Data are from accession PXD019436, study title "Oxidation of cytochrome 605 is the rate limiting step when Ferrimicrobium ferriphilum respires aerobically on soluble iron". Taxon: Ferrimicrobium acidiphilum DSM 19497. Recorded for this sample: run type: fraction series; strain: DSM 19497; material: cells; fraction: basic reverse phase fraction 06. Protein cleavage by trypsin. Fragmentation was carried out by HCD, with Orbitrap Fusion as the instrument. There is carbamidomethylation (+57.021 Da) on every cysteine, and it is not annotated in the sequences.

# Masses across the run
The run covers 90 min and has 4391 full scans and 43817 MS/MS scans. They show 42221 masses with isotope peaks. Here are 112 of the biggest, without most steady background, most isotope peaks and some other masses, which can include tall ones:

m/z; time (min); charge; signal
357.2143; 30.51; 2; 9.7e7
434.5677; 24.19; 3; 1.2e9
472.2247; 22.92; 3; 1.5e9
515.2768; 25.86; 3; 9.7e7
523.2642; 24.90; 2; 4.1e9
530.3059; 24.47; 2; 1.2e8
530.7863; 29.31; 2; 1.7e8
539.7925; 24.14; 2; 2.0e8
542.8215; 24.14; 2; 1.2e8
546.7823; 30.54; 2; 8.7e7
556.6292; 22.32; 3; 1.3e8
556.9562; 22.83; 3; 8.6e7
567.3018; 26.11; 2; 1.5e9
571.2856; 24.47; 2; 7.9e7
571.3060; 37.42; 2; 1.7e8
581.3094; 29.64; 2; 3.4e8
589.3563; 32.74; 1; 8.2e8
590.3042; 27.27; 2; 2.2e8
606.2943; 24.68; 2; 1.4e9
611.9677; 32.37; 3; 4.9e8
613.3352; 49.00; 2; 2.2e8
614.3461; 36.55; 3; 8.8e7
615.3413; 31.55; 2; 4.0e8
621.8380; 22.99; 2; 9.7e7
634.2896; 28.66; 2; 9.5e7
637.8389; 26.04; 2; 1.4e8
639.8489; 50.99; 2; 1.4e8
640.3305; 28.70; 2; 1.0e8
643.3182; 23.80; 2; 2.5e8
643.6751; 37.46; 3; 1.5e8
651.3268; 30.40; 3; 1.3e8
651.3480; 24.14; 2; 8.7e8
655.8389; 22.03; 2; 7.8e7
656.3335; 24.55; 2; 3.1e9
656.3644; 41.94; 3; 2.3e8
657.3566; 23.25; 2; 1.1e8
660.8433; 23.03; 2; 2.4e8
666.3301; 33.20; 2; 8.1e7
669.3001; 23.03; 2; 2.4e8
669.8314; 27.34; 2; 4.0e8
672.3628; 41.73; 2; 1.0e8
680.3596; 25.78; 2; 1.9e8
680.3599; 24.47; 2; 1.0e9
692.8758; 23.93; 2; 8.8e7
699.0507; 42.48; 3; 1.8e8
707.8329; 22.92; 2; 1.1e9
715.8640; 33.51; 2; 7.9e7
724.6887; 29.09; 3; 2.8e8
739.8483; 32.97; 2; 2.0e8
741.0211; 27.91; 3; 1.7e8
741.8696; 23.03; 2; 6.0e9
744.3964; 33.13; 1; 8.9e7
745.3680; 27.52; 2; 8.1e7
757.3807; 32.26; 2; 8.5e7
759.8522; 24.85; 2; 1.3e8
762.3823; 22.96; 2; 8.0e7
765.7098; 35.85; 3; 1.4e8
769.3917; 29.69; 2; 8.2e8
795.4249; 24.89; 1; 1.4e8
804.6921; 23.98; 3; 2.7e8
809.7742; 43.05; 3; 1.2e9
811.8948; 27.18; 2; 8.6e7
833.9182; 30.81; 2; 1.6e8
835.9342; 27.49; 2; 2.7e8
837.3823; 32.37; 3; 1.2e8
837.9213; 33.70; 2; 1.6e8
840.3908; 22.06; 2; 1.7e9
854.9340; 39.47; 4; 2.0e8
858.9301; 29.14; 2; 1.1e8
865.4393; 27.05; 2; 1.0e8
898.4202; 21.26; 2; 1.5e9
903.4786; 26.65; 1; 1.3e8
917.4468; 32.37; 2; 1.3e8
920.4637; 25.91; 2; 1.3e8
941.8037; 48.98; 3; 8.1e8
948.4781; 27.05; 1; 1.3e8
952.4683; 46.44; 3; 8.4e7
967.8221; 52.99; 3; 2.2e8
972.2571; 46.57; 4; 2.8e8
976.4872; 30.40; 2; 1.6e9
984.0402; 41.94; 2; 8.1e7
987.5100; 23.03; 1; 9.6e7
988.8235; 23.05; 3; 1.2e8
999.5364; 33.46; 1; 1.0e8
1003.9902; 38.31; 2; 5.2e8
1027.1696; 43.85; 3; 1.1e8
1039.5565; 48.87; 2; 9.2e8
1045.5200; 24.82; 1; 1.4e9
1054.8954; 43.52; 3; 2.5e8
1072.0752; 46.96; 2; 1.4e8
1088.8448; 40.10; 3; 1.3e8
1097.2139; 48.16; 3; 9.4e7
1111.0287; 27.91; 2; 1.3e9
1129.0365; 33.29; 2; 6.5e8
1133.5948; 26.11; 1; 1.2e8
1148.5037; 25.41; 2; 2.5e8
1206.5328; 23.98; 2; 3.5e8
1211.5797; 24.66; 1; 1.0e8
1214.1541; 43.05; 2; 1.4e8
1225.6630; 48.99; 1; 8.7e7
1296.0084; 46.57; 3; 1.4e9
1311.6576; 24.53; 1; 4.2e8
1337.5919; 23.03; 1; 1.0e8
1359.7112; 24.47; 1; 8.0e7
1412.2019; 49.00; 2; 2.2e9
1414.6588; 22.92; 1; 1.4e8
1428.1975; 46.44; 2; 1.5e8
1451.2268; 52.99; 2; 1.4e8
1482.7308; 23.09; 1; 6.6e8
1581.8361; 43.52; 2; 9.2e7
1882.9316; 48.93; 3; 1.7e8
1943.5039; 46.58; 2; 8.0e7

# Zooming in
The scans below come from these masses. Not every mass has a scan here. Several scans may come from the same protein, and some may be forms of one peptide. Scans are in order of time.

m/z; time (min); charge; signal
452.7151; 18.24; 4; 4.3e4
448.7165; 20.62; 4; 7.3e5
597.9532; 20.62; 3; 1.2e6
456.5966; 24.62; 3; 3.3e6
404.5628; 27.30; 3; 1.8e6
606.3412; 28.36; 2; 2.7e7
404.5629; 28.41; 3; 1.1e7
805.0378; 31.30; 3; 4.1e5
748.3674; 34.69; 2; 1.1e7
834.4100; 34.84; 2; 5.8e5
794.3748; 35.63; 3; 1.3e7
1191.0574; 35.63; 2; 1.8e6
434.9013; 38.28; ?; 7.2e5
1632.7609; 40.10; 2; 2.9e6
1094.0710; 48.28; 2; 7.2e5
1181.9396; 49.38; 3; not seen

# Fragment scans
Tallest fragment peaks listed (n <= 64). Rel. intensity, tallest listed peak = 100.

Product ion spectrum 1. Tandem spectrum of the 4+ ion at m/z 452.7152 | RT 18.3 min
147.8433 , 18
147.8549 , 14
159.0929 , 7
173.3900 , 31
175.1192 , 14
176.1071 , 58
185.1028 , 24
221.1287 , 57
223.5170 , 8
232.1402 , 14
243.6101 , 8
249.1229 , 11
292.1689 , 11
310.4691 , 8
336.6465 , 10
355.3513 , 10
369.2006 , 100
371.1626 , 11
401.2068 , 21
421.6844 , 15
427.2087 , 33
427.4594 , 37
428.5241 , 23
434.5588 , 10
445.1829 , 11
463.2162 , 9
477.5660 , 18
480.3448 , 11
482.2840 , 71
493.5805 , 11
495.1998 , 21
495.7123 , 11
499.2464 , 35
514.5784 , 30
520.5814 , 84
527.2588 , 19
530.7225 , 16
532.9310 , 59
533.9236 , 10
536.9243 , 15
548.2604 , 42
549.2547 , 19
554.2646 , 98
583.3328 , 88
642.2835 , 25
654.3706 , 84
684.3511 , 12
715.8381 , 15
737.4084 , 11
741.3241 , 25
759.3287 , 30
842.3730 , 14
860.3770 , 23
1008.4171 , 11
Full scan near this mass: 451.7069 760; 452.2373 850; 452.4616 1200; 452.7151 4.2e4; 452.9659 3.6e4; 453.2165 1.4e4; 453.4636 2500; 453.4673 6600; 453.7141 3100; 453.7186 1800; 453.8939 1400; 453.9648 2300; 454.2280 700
Identified fragments: y1 175.12, y2 232.14, y3 369.20, y3^2 185.10, y4 482.28, y5 583.33, y5^2 292.17, y6 654.37, y7^2 401.21, y12^3 434.56, y13^2 715.84, y13^3 477.57, y14^3 520.58, y15^3 554.26, b2 249.12, y7-CH4SO 737.41, b8-NH3^2 445.18, b9-NH3^2 495.71, a2 221.13
Interpretation: FTEERGEGTM[Oxidation]ATIHGR, 0.99

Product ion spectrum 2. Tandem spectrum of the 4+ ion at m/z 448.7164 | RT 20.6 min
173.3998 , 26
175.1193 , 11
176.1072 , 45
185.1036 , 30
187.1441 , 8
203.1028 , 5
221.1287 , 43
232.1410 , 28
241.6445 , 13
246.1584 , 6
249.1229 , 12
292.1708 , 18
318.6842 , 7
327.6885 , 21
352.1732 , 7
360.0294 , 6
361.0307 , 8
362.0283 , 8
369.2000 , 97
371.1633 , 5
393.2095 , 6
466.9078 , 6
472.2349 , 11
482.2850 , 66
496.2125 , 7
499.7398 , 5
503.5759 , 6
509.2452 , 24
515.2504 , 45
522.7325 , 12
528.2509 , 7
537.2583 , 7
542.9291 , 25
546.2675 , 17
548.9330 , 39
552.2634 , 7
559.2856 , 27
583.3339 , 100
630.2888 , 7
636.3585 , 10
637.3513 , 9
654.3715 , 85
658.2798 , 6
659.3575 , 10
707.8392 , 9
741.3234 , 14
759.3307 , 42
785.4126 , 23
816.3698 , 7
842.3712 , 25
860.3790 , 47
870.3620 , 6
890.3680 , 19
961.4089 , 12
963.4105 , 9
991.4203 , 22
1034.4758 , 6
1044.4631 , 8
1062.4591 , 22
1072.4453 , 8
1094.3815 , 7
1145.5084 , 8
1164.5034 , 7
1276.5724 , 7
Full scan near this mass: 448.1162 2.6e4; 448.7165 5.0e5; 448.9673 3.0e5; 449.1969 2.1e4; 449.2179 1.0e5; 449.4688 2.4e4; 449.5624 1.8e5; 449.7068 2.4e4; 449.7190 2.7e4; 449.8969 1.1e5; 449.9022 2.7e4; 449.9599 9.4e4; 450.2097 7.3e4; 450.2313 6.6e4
Against scan 1, this peptide measures about 16.00 Da lighter. Shared peaks include that scan's y1, y2, y3, y3^2, y4, y5, y5^2 and y6. Shifted by that mass, divided by the ion's charge: scan 1's y7^2 to 393.21, y13^2 to 707.84, y14^3 to 515.25, y15^3 to 548.93.
Identified fragments: y1 175.12, y2 232.14, y3 369.20, y3^2 185.10, y4 482.29, y4^2 241.64, y5 583.33, y5^2 292.17, y6 654.37, y6^2 327.69, y7 785.41, y7^2 393.21, y13^2 707.84, y14^3 515.25, y15^3 548.93, b2 249.12, y3-NH3 352.17, y6-H2O 636.36, y6-NH3 637.35, y6-H2O^2 318.68, y10-NH3^2 528.25, a2 221.13
Interpretation: FTEERGEGTMATIHGR, 0.99

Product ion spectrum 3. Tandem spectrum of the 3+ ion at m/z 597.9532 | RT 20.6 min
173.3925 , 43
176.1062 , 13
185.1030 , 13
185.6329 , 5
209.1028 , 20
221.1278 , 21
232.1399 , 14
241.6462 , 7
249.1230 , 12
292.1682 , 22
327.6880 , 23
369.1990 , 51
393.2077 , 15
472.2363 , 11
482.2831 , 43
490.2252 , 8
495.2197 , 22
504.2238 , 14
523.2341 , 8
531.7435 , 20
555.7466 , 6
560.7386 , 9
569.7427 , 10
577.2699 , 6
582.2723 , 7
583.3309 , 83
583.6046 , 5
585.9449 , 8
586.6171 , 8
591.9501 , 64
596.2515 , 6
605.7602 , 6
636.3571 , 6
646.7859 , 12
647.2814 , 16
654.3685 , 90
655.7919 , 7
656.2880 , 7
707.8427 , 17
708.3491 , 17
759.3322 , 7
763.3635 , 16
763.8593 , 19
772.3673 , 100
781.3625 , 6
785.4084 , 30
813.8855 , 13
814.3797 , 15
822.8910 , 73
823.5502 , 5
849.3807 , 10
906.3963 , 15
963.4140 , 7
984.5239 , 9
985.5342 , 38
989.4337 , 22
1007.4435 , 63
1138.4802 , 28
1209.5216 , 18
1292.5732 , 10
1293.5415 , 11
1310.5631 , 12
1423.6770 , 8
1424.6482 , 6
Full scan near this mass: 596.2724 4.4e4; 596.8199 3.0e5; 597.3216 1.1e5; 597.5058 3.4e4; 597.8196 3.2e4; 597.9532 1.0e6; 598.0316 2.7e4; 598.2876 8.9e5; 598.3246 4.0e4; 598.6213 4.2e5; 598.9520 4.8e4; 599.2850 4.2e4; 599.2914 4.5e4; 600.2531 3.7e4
Same neutral mass as scan 2, in a different charge state and at about the same time. Shared peaks include scan 2's y4^2, y5, y5^2, y6, y6^2, y7, y7^2 and y13^2.
Identified fragments: y2 232.14, y3 369.20, y3^2 185.10, y4 482.28, y4^2 241.65, y5 583.33, y5^2 292.17, y6 654.37, y6^2 327.69, y7 785.41, y7^2 393.21, y9^2 472.24, y13^2 707.84, y14^2 772.37, y15^2 822.89, b2 249.12, b7 849.38, b8 906.40, b9 1007.44, b9^2 504.22, b10 1138.48, b10^2 569.74, b11 1209.52, b12 1310.56, b12^2 655.79, y6-H2O 636.36, y14-H2O^2 763.36, y14-NH3^2 763.86, y15-H2O^2 813.89, y15-NH3^2 814.38, b9-H2O 989.43, b9-H2O^2 495.22, b10-H2O^2 560.74, b11-H2O^2 596.25, b12-NH3 1293.54, b12-H2O^2 646.79, b12-NH3^2 647.28, a2 221.13, precursor-H2O^3 591.95, b12^2 iso1 656.29, y13^2 iso1 708.35
Interpretation: FTEERGEGTMATIHGR, 0.99

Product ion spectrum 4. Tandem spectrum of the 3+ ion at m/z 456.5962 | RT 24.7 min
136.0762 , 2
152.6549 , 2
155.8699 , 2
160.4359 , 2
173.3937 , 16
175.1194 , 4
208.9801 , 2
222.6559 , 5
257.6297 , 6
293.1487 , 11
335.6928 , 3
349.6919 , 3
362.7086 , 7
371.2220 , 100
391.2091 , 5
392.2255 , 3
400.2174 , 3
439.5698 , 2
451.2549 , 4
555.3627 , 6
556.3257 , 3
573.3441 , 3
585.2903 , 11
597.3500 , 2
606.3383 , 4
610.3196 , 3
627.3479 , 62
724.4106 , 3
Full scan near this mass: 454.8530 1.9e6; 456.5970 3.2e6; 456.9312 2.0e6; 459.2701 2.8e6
Identified fragments: y1 175.12, y3^2 222.66, y4 573.34, y6^2 371.22, y10^2 606.34, b5 627.35, b6 724.41, b6^2 362.71, y4-NH3 556.33, b5-NH3 610.32
Interpretation: RLELDPAEIRR, 0.99

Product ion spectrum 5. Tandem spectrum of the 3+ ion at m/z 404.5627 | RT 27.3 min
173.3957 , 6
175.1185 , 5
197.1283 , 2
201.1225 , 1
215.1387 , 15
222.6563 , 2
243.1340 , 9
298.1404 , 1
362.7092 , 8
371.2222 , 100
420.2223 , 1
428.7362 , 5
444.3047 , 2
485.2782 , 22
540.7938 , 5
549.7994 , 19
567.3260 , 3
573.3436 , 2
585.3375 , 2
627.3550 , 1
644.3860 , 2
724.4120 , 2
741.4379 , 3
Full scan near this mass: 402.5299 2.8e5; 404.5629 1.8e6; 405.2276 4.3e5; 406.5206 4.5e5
Against scan 4, this peptide measures about 156.10 Da lighter. Recurring here: that scan's y1, y3^2, y4 and y6^2.
Identified fragments: y1 175.12, y3 444.30, y3^2 222.66, y4 573.34, y5 644.39, y6 741.44, y6^2 371.22, y7^2 428.74, y8^2 485.28, y9^2 549.80, b2 243.13, y5-NH3 627.36, y6-NH3 724.41, y6-NH3^2 362.71, y7-NH3^2 420.22, y9-H2O^2 540.79, a2 215.14, internal PAE 298.14, internal PAEIR 567.33
Interpretation: LELDPAEIRR, 0.99

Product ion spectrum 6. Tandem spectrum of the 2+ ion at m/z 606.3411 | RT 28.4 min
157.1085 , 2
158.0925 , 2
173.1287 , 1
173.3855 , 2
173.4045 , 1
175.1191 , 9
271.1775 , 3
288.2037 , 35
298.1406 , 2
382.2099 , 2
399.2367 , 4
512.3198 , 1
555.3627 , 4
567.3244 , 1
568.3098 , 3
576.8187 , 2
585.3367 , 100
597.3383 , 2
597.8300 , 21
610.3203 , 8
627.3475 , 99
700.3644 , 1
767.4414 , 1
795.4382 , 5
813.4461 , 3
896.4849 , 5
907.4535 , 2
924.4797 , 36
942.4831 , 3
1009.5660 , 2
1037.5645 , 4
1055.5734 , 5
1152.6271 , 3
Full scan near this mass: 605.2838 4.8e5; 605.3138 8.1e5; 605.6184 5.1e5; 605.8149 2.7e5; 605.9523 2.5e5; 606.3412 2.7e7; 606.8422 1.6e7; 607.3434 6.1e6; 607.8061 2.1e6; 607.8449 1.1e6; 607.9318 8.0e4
Identified fragments: y1 175.12, y2 288.20, y5 585.34, y6 700.36, y7 813.45, y8 942.48, y9 1055.57, b3 399.24, b4 512.32, b5 627.35, b7 795.44, b8 924.48, b9 1037.56, y1-H2O 157.11, y1-NH3 158.09, y2-NH3 271.18, y5-H2O 567.32, y5-NH3 568.31, b3-NH3 382.21, b5-NH3 610.32, b8-NH3 907.45, a7 767.44, a8 896.48, a9 1009.57, precursor-H2O^2 597.34, precursor-NH3^2 597.83, internal PAE 298.14
Interpretation: RLELDPAEIR, 0.99

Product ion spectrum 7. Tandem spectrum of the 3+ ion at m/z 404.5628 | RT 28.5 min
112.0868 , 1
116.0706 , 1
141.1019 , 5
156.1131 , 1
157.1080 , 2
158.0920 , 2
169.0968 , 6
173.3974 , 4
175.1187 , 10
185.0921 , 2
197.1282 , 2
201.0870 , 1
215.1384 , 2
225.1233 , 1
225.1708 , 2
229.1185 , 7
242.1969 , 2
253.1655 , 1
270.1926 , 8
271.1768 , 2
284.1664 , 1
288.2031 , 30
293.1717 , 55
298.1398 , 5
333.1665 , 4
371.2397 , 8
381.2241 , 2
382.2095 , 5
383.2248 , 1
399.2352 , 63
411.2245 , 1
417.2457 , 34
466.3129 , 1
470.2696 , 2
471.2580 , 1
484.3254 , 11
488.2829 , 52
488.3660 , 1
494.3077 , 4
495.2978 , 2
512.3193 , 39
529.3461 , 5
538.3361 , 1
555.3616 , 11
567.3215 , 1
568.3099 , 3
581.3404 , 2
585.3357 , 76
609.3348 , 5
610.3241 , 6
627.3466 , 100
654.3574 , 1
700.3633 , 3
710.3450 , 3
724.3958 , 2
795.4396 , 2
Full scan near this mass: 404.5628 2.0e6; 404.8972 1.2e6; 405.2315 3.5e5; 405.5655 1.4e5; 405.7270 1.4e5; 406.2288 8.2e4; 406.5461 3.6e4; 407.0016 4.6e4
The same neutral mass as scan 6, in a different charge state and at about the same time. The peaks in common include scan 6's b3, b4, b5, b7, y1, y2, y5 and y6.
Identified fragments: y1 175.12, y2 288.20, y3 417.25, y4 488.28, y5 585.34, y5^2 293.17, y6 700.36, b2 270.19, b3 399.24, b4 512.32, b5 627.35, b6 724.40, b7 795.44, y1-H2O 157.11, y1-NH3 158.09, y2-NH3 271.18, y4-H2O 470.27, y4-NH3 471.26, y5-H2O 567.32, y5-NH3 568.31, y5-H2O^2 284.17, b2-NH3 253.17, b3-H2O 381.22, b3-NH3 382.21, b4-H2O 494.31, b4-NH3 495.30, b5-H2O 609.33, b5-NH3 610.32, a2 242.20, a3 371.24, a4 484.33, internal PA-CO 141.10, internal PA 169.10, internal AE 201.09, internal LD 229.12, internal PAE 298.14, internal PAEI 411.22, imm(R-NH3) 112.09
Interpretation: RLELDPAEIR, 0.99

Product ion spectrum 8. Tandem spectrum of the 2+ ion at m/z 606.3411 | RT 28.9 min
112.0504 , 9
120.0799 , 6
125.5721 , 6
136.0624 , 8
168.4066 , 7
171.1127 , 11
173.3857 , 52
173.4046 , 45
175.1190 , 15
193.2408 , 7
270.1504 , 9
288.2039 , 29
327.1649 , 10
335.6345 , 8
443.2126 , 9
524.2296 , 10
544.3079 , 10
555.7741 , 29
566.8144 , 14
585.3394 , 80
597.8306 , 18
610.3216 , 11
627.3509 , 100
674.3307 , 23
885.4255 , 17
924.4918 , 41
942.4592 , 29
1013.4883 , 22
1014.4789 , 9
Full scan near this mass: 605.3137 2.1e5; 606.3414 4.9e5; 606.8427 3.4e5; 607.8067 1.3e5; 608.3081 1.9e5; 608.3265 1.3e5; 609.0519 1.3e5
Same precursor as scan 6. Shared peaks include scan 6's b5, b8, y1, y2 and y5.
Identified fragments: y1 175.12, y2 288.20, y5 585.34, b5 627.35, b8 924.49, b5-NH3 610.32, precursor-NH3^2 597.83
Interpretation: RLELDPAEIR, 0.90

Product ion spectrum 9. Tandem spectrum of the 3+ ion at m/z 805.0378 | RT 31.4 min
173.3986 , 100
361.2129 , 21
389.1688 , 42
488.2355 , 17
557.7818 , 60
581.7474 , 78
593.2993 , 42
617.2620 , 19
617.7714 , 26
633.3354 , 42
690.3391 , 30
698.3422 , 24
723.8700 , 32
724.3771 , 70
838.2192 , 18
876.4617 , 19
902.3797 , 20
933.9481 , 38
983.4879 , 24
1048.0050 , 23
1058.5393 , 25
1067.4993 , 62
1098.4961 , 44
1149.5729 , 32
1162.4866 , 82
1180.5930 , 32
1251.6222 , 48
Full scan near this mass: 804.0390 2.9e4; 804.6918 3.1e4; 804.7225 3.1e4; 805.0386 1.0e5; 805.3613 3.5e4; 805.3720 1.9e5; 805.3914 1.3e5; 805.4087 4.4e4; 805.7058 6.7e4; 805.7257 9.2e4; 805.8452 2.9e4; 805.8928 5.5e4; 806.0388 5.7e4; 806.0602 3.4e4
Identified fragments: y8 902.38, y10 1162.49, y10^2 581.75, y11^2 617.26, b10 1067.50, b11 1180.59, b12 1251.62
Interpretation: DVEVLHSDTAIAPYGM[Oxidation]DTYGSR, 0.60

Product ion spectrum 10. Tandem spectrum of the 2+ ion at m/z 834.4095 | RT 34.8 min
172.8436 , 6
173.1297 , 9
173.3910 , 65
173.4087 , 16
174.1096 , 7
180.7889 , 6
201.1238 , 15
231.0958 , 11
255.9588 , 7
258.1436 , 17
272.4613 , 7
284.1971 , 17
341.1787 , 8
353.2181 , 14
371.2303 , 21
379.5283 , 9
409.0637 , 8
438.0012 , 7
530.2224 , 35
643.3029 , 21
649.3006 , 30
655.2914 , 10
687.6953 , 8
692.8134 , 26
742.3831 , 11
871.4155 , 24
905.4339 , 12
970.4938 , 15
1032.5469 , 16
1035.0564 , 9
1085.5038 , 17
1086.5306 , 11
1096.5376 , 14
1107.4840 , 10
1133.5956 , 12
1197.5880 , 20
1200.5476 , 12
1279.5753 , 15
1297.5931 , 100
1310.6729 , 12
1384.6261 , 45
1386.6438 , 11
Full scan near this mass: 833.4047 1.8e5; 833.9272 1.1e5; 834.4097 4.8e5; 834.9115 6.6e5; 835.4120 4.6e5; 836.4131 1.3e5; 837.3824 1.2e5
Identified fragments: y5 530.22, y6 643.30, y7 742.38, y8 871.42, y9 970.49, y10 1085.50, y11 1200.55, y12 1297.59, y12^2 649.30, y13 1384.63, y13^2 692.81, b3 284.20, b4 371.23, y12-H2O 1279.58, b4-H2O 353.22, internal IS-CO 173.13, internal IS 201.12, internal GIS 258.14, internal PDDVEV 655.29
Interpretation: LGISPDDVEVLHSDTA, 0.99

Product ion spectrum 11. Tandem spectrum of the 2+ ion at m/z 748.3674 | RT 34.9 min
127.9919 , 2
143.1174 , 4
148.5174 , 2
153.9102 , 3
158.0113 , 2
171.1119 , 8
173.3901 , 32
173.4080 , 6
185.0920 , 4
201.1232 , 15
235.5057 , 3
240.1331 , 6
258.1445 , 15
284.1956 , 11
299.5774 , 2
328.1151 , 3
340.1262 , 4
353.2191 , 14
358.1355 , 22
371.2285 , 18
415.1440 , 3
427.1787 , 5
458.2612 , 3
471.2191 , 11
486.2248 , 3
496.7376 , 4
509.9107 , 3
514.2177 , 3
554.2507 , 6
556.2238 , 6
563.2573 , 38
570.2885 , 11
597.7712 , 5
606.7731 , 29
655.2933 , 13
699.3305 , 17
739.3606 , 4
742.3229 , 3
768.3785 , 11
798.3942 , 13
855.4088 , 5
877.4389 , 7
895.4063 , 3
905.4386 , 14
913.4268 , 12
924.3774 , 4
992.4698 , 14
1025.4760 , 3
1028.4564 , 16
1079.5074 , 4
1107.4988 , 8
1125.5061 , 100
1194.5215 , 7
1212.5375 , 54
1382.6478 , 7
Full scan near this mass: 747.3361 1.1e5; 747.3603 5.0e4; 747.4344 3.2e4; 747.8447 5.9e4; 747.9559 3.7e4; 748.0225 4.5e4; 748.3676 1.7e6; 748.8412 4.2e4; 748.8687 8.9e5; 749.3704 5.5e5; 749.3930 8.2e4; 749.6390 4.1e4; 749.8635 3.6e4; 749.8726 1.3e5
Compared with scan 10, this peptide measures about 172.08 Da lighter. Recurring here: scan 10's b3 and b4. Moved by the same mass: that scan's y5 to 358.14 (y3 here), y6 to 471.22 (y4 here), y7 to 570.29 (y5 here), y8 to 699.33 (y6 here), y9 to 798.39 (y7 here).
Identified fragments: y3 358.14, y4 471.22, y5 570.29, y6 699.33, y7 798.39, y8 913.43, y9 1028.46, y10 1125.51, y10^2 563.26, y11 1212.54, y11^2 606.77, y13 1382.65, b2 171.11, b3 284.20, b4 371.23, y3-H2O 340.13, y10-H2O 1107.50, y10-H2O^2 554.25, y11-H2O 1194.52, y11-H2O^2 597.77, b4-H2O 353.22, a2 143.12, precursor-H2O^2 739.36, internal SP 185.09, internal IS 201.12, internal GIS-H2O 240.13, internal GIS 258.14, internal PDD 328.12, internal SPDD 415.14, internal PDDV 427.18, internal PDDVE 556.22, internal PDDVEV 655.29
Interpretation: LGISPDDVEVLHSD, 0.99

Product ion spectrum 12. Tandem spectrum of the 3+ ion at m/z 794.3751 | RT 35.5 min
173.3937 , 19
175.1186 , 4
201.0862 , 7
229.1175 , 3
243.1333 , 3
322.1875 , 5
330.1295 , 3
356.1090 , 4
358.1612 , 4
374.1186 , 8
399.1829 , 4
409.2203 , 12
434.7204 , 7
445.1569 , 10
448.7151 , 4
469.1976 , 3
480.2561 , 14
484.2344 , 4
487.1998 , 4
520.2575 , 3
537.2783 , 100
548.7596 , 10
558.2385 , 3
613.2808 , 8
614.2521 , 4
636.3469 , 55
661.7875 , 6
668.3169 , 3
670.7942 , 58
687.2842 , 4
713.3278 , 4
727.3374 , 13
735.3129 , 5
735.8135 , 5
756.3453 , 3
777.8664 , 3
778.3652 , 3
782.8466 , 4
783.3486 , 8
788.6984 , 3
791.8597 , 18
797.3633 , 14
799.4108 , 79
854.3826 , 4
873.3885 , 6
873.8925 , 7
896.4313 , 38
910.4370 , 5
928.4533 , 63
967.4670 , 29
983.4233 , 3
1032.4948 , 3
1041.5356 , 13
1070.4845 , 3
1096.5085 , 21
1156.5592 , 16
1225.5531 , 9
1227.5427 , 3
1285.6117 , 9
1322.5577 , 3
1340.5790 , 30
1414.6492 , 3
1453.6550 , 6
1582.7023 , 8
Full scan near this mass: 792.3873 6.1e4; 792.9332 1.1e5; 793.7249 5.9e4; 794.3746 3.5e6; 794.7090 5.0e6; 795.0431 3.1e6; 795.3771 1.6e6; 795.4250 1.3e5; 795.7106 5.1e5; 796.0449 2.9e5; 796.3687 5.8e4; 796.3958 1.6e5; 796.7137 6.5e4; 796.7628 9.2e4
Identified fragments: y1 175.12, y2 322.19, y3 409.22, y4 480.26, y5 537.28, y6 636.35, y7 799.41, y8 928.45, y9 1041.54, y10 1156.56, y11 1285.61, y12 1414.65, b6 668.32, b7 797.36, b7^2 399.18, b8 896.43, b8^2 448.72, b9 967.47, b9^2 484.23, b10 1096.51, b10^2 548.76, b11 1225.55, b11^2 613.28, b12 1340.58, b12^2 670.79, b13 1453.66, b13^2 727.34, b14 1582.70, b14^2 791.86, b15^2 873.39, y5-NH3 520.26, y8-H2O 910.44, b12-H2O 1322.56, b12-H2O^2 661.79, b14-H2O^2 782.85, b14-NH3^2 783.35, precursor-NH3^3 788.70, internal AE 201.09, internal EV 229.12, internal LE 243.13, internal AEE 330.13, internal EED-H2O 356.11, internal EDL 358.16, internal EED 374.12, internal AEED 445.16, internal EEDL 487.20, b15^2 iso1 873.89
Interpretation: IAAHQM[Oxidation]EVAEEDLEYVGASFR, 0.99

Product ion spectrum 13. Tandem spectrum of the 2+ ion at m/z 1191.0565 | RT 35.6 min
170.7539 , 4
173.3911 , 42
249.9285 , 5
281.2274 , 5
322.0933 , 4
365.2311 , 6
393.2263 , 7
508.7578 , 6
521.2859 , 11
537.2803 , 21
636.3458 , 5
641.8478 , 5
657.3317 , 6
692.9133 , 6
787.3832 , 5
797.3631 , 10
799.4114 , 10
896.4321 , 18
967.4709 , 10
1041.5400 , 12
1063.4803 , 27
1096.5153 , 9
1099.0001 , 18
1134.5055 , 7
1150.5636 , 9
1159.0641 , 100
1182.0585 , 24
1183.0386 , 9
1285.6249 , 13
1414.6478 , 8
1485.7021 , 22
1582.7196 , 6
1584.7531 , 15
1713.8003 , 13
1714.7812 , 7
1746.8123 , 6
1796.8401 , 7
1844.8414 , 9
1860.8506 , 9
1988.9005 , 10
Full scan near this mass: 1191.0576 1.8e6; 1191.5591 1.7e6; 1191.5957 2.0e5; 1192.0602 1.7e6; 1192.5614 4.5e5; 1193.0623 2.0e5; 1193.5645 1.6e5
The same neutral mass as scan 12, in a different charge state and at about the same time. Shared peaks include scan 12's b9, b10, b14, y5, y6, y7, y9 and y12.
Identified fragments: y5 537.28, y6 636.35, y7 799.41, y9 1041.54, y12 1414.65, y13 1485.70, y14 1584.75, y15 1713.80, y16 1860.85, y17 1988.90, y18^2 1063.48, y19^2 1099.00, b4 393.23, b5 521.29, b7 797.36, b8 896.43, b9 967.47, b10 1096.52, b14 1582.72, b16 1844.84, y16-CH4SO 1796.84, a4 365.23, precursor-CH4SO^2 1159.06, precursor-H2O^2 1182.06
Interpretation: IAAHQM[Oxidation]EVAEEDLEYVGASFR, 0.99

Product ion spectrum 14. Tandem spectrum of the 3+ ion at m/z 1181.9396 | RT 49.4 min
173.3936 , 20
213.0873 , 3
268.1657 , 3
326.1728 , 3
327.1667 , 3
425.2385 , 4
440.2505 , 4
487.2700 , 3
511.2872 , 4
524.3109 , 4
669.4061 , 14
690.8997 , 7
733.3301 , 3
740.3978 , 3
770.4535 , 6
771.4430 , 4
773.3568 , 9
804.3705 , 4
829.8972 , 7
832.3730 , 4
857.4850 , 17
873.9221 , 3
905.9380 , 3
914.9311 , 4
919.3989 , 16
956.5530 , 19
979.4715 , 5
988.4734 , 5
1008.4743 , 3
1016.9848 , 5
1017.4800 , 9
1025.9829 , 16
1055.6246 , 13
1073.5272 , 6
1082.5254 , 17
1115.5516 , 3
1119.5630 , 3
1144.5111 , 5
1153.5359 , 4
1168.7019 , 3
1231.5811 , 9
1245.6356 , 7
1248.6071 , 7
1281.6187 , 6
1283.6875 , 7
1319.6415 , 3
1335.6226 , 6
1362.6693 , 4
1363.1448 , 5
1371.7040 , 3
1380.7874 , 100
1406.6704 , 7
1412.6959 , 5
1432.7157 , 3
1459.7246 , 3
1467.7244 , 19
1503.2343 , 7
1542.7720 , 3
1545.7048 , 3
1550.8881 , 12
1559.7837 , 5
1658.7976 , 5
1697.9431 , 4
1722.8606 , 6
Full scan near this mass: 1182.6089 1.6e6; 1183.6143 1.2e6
Identified fragments: y6 669.41, y7 770.45, y8 857.49, y9 956.55, y10 1055.62, y11 1168.70, y13 1380.79, y13^2 690.90, y15 1550.89, b6 733.33, b7 804.37, b8 919.40, b11 1144.51, b15 1545.70, b15^2 773.36, b16 1658.80, b16^2 829.90, b20^2 1025.98, b21^2 1082.53, b18-H2O^2 914.93, b19-H2O^2 988.47, b20-H2O^2 1016.98, b20-NH3^2 1017.48, b21-H2O^2 1073.53, internal DP 213.09, internal GIP 268.17, internal IPD 326.17, internal PDIV 425.24, internal PDIVV 524.31
Interpretation: SFHFDVADPGASSNLLSTFGIPDIVVSTPAINVR, 0.90

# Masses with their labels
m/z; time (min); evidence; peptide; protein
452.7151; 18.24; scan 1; FTEERGEGTM[Oxidation]ATIHGR; cutL1
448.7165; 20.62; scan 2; FTEERGEGTMATIHGR; cutL1
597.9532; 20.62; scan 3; FTEERGEGTMATIHGR; cutL1
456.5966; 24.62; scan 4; RLELDPAEIRR; cutL1
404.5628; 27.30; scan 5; LELDPAEIRR; cutL1
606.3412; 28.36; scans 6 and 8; RLELDPAEIR; cutL1
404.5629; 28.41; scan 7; RLELDPAEIR; cutL1
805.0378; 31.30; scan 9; DVEVLHSDTAIAPYGM[Oxidation]DTYGSR (uncertain); cutL1, if the peptide is right
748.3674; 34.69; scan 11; LGISPDDVEVLHSD; cutL1
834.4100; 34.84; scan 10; LGISPDDVEVLHSDTA; cutL1
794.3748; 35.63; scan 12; IAAHQM[Oxidation]EVAEEDLEYVGASFR; cutL1
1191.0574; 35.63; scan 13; IAAHQM[Oxidation]EVAEEDLEYVGASFR; cutL1
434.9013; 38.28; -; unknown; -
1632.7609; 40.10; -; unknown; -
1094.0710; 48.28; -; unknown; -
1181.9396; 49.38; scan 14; SFHFDVADPGASSNLLSTFGIPDIVVSTPAINVR; fabG4

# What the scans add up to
- Scans 1, 2, 3, 4, 5, 6, 7, 8, 10, 11, 12 and 13: 7 peptides of Carbon monoxide dehydrogenase large chain (cutL1, A0A0D8FW69). These scans cover residues 284-299, 393-403, 526-541 and 576-596 of its 792 residues. Scan 9 may belong here too.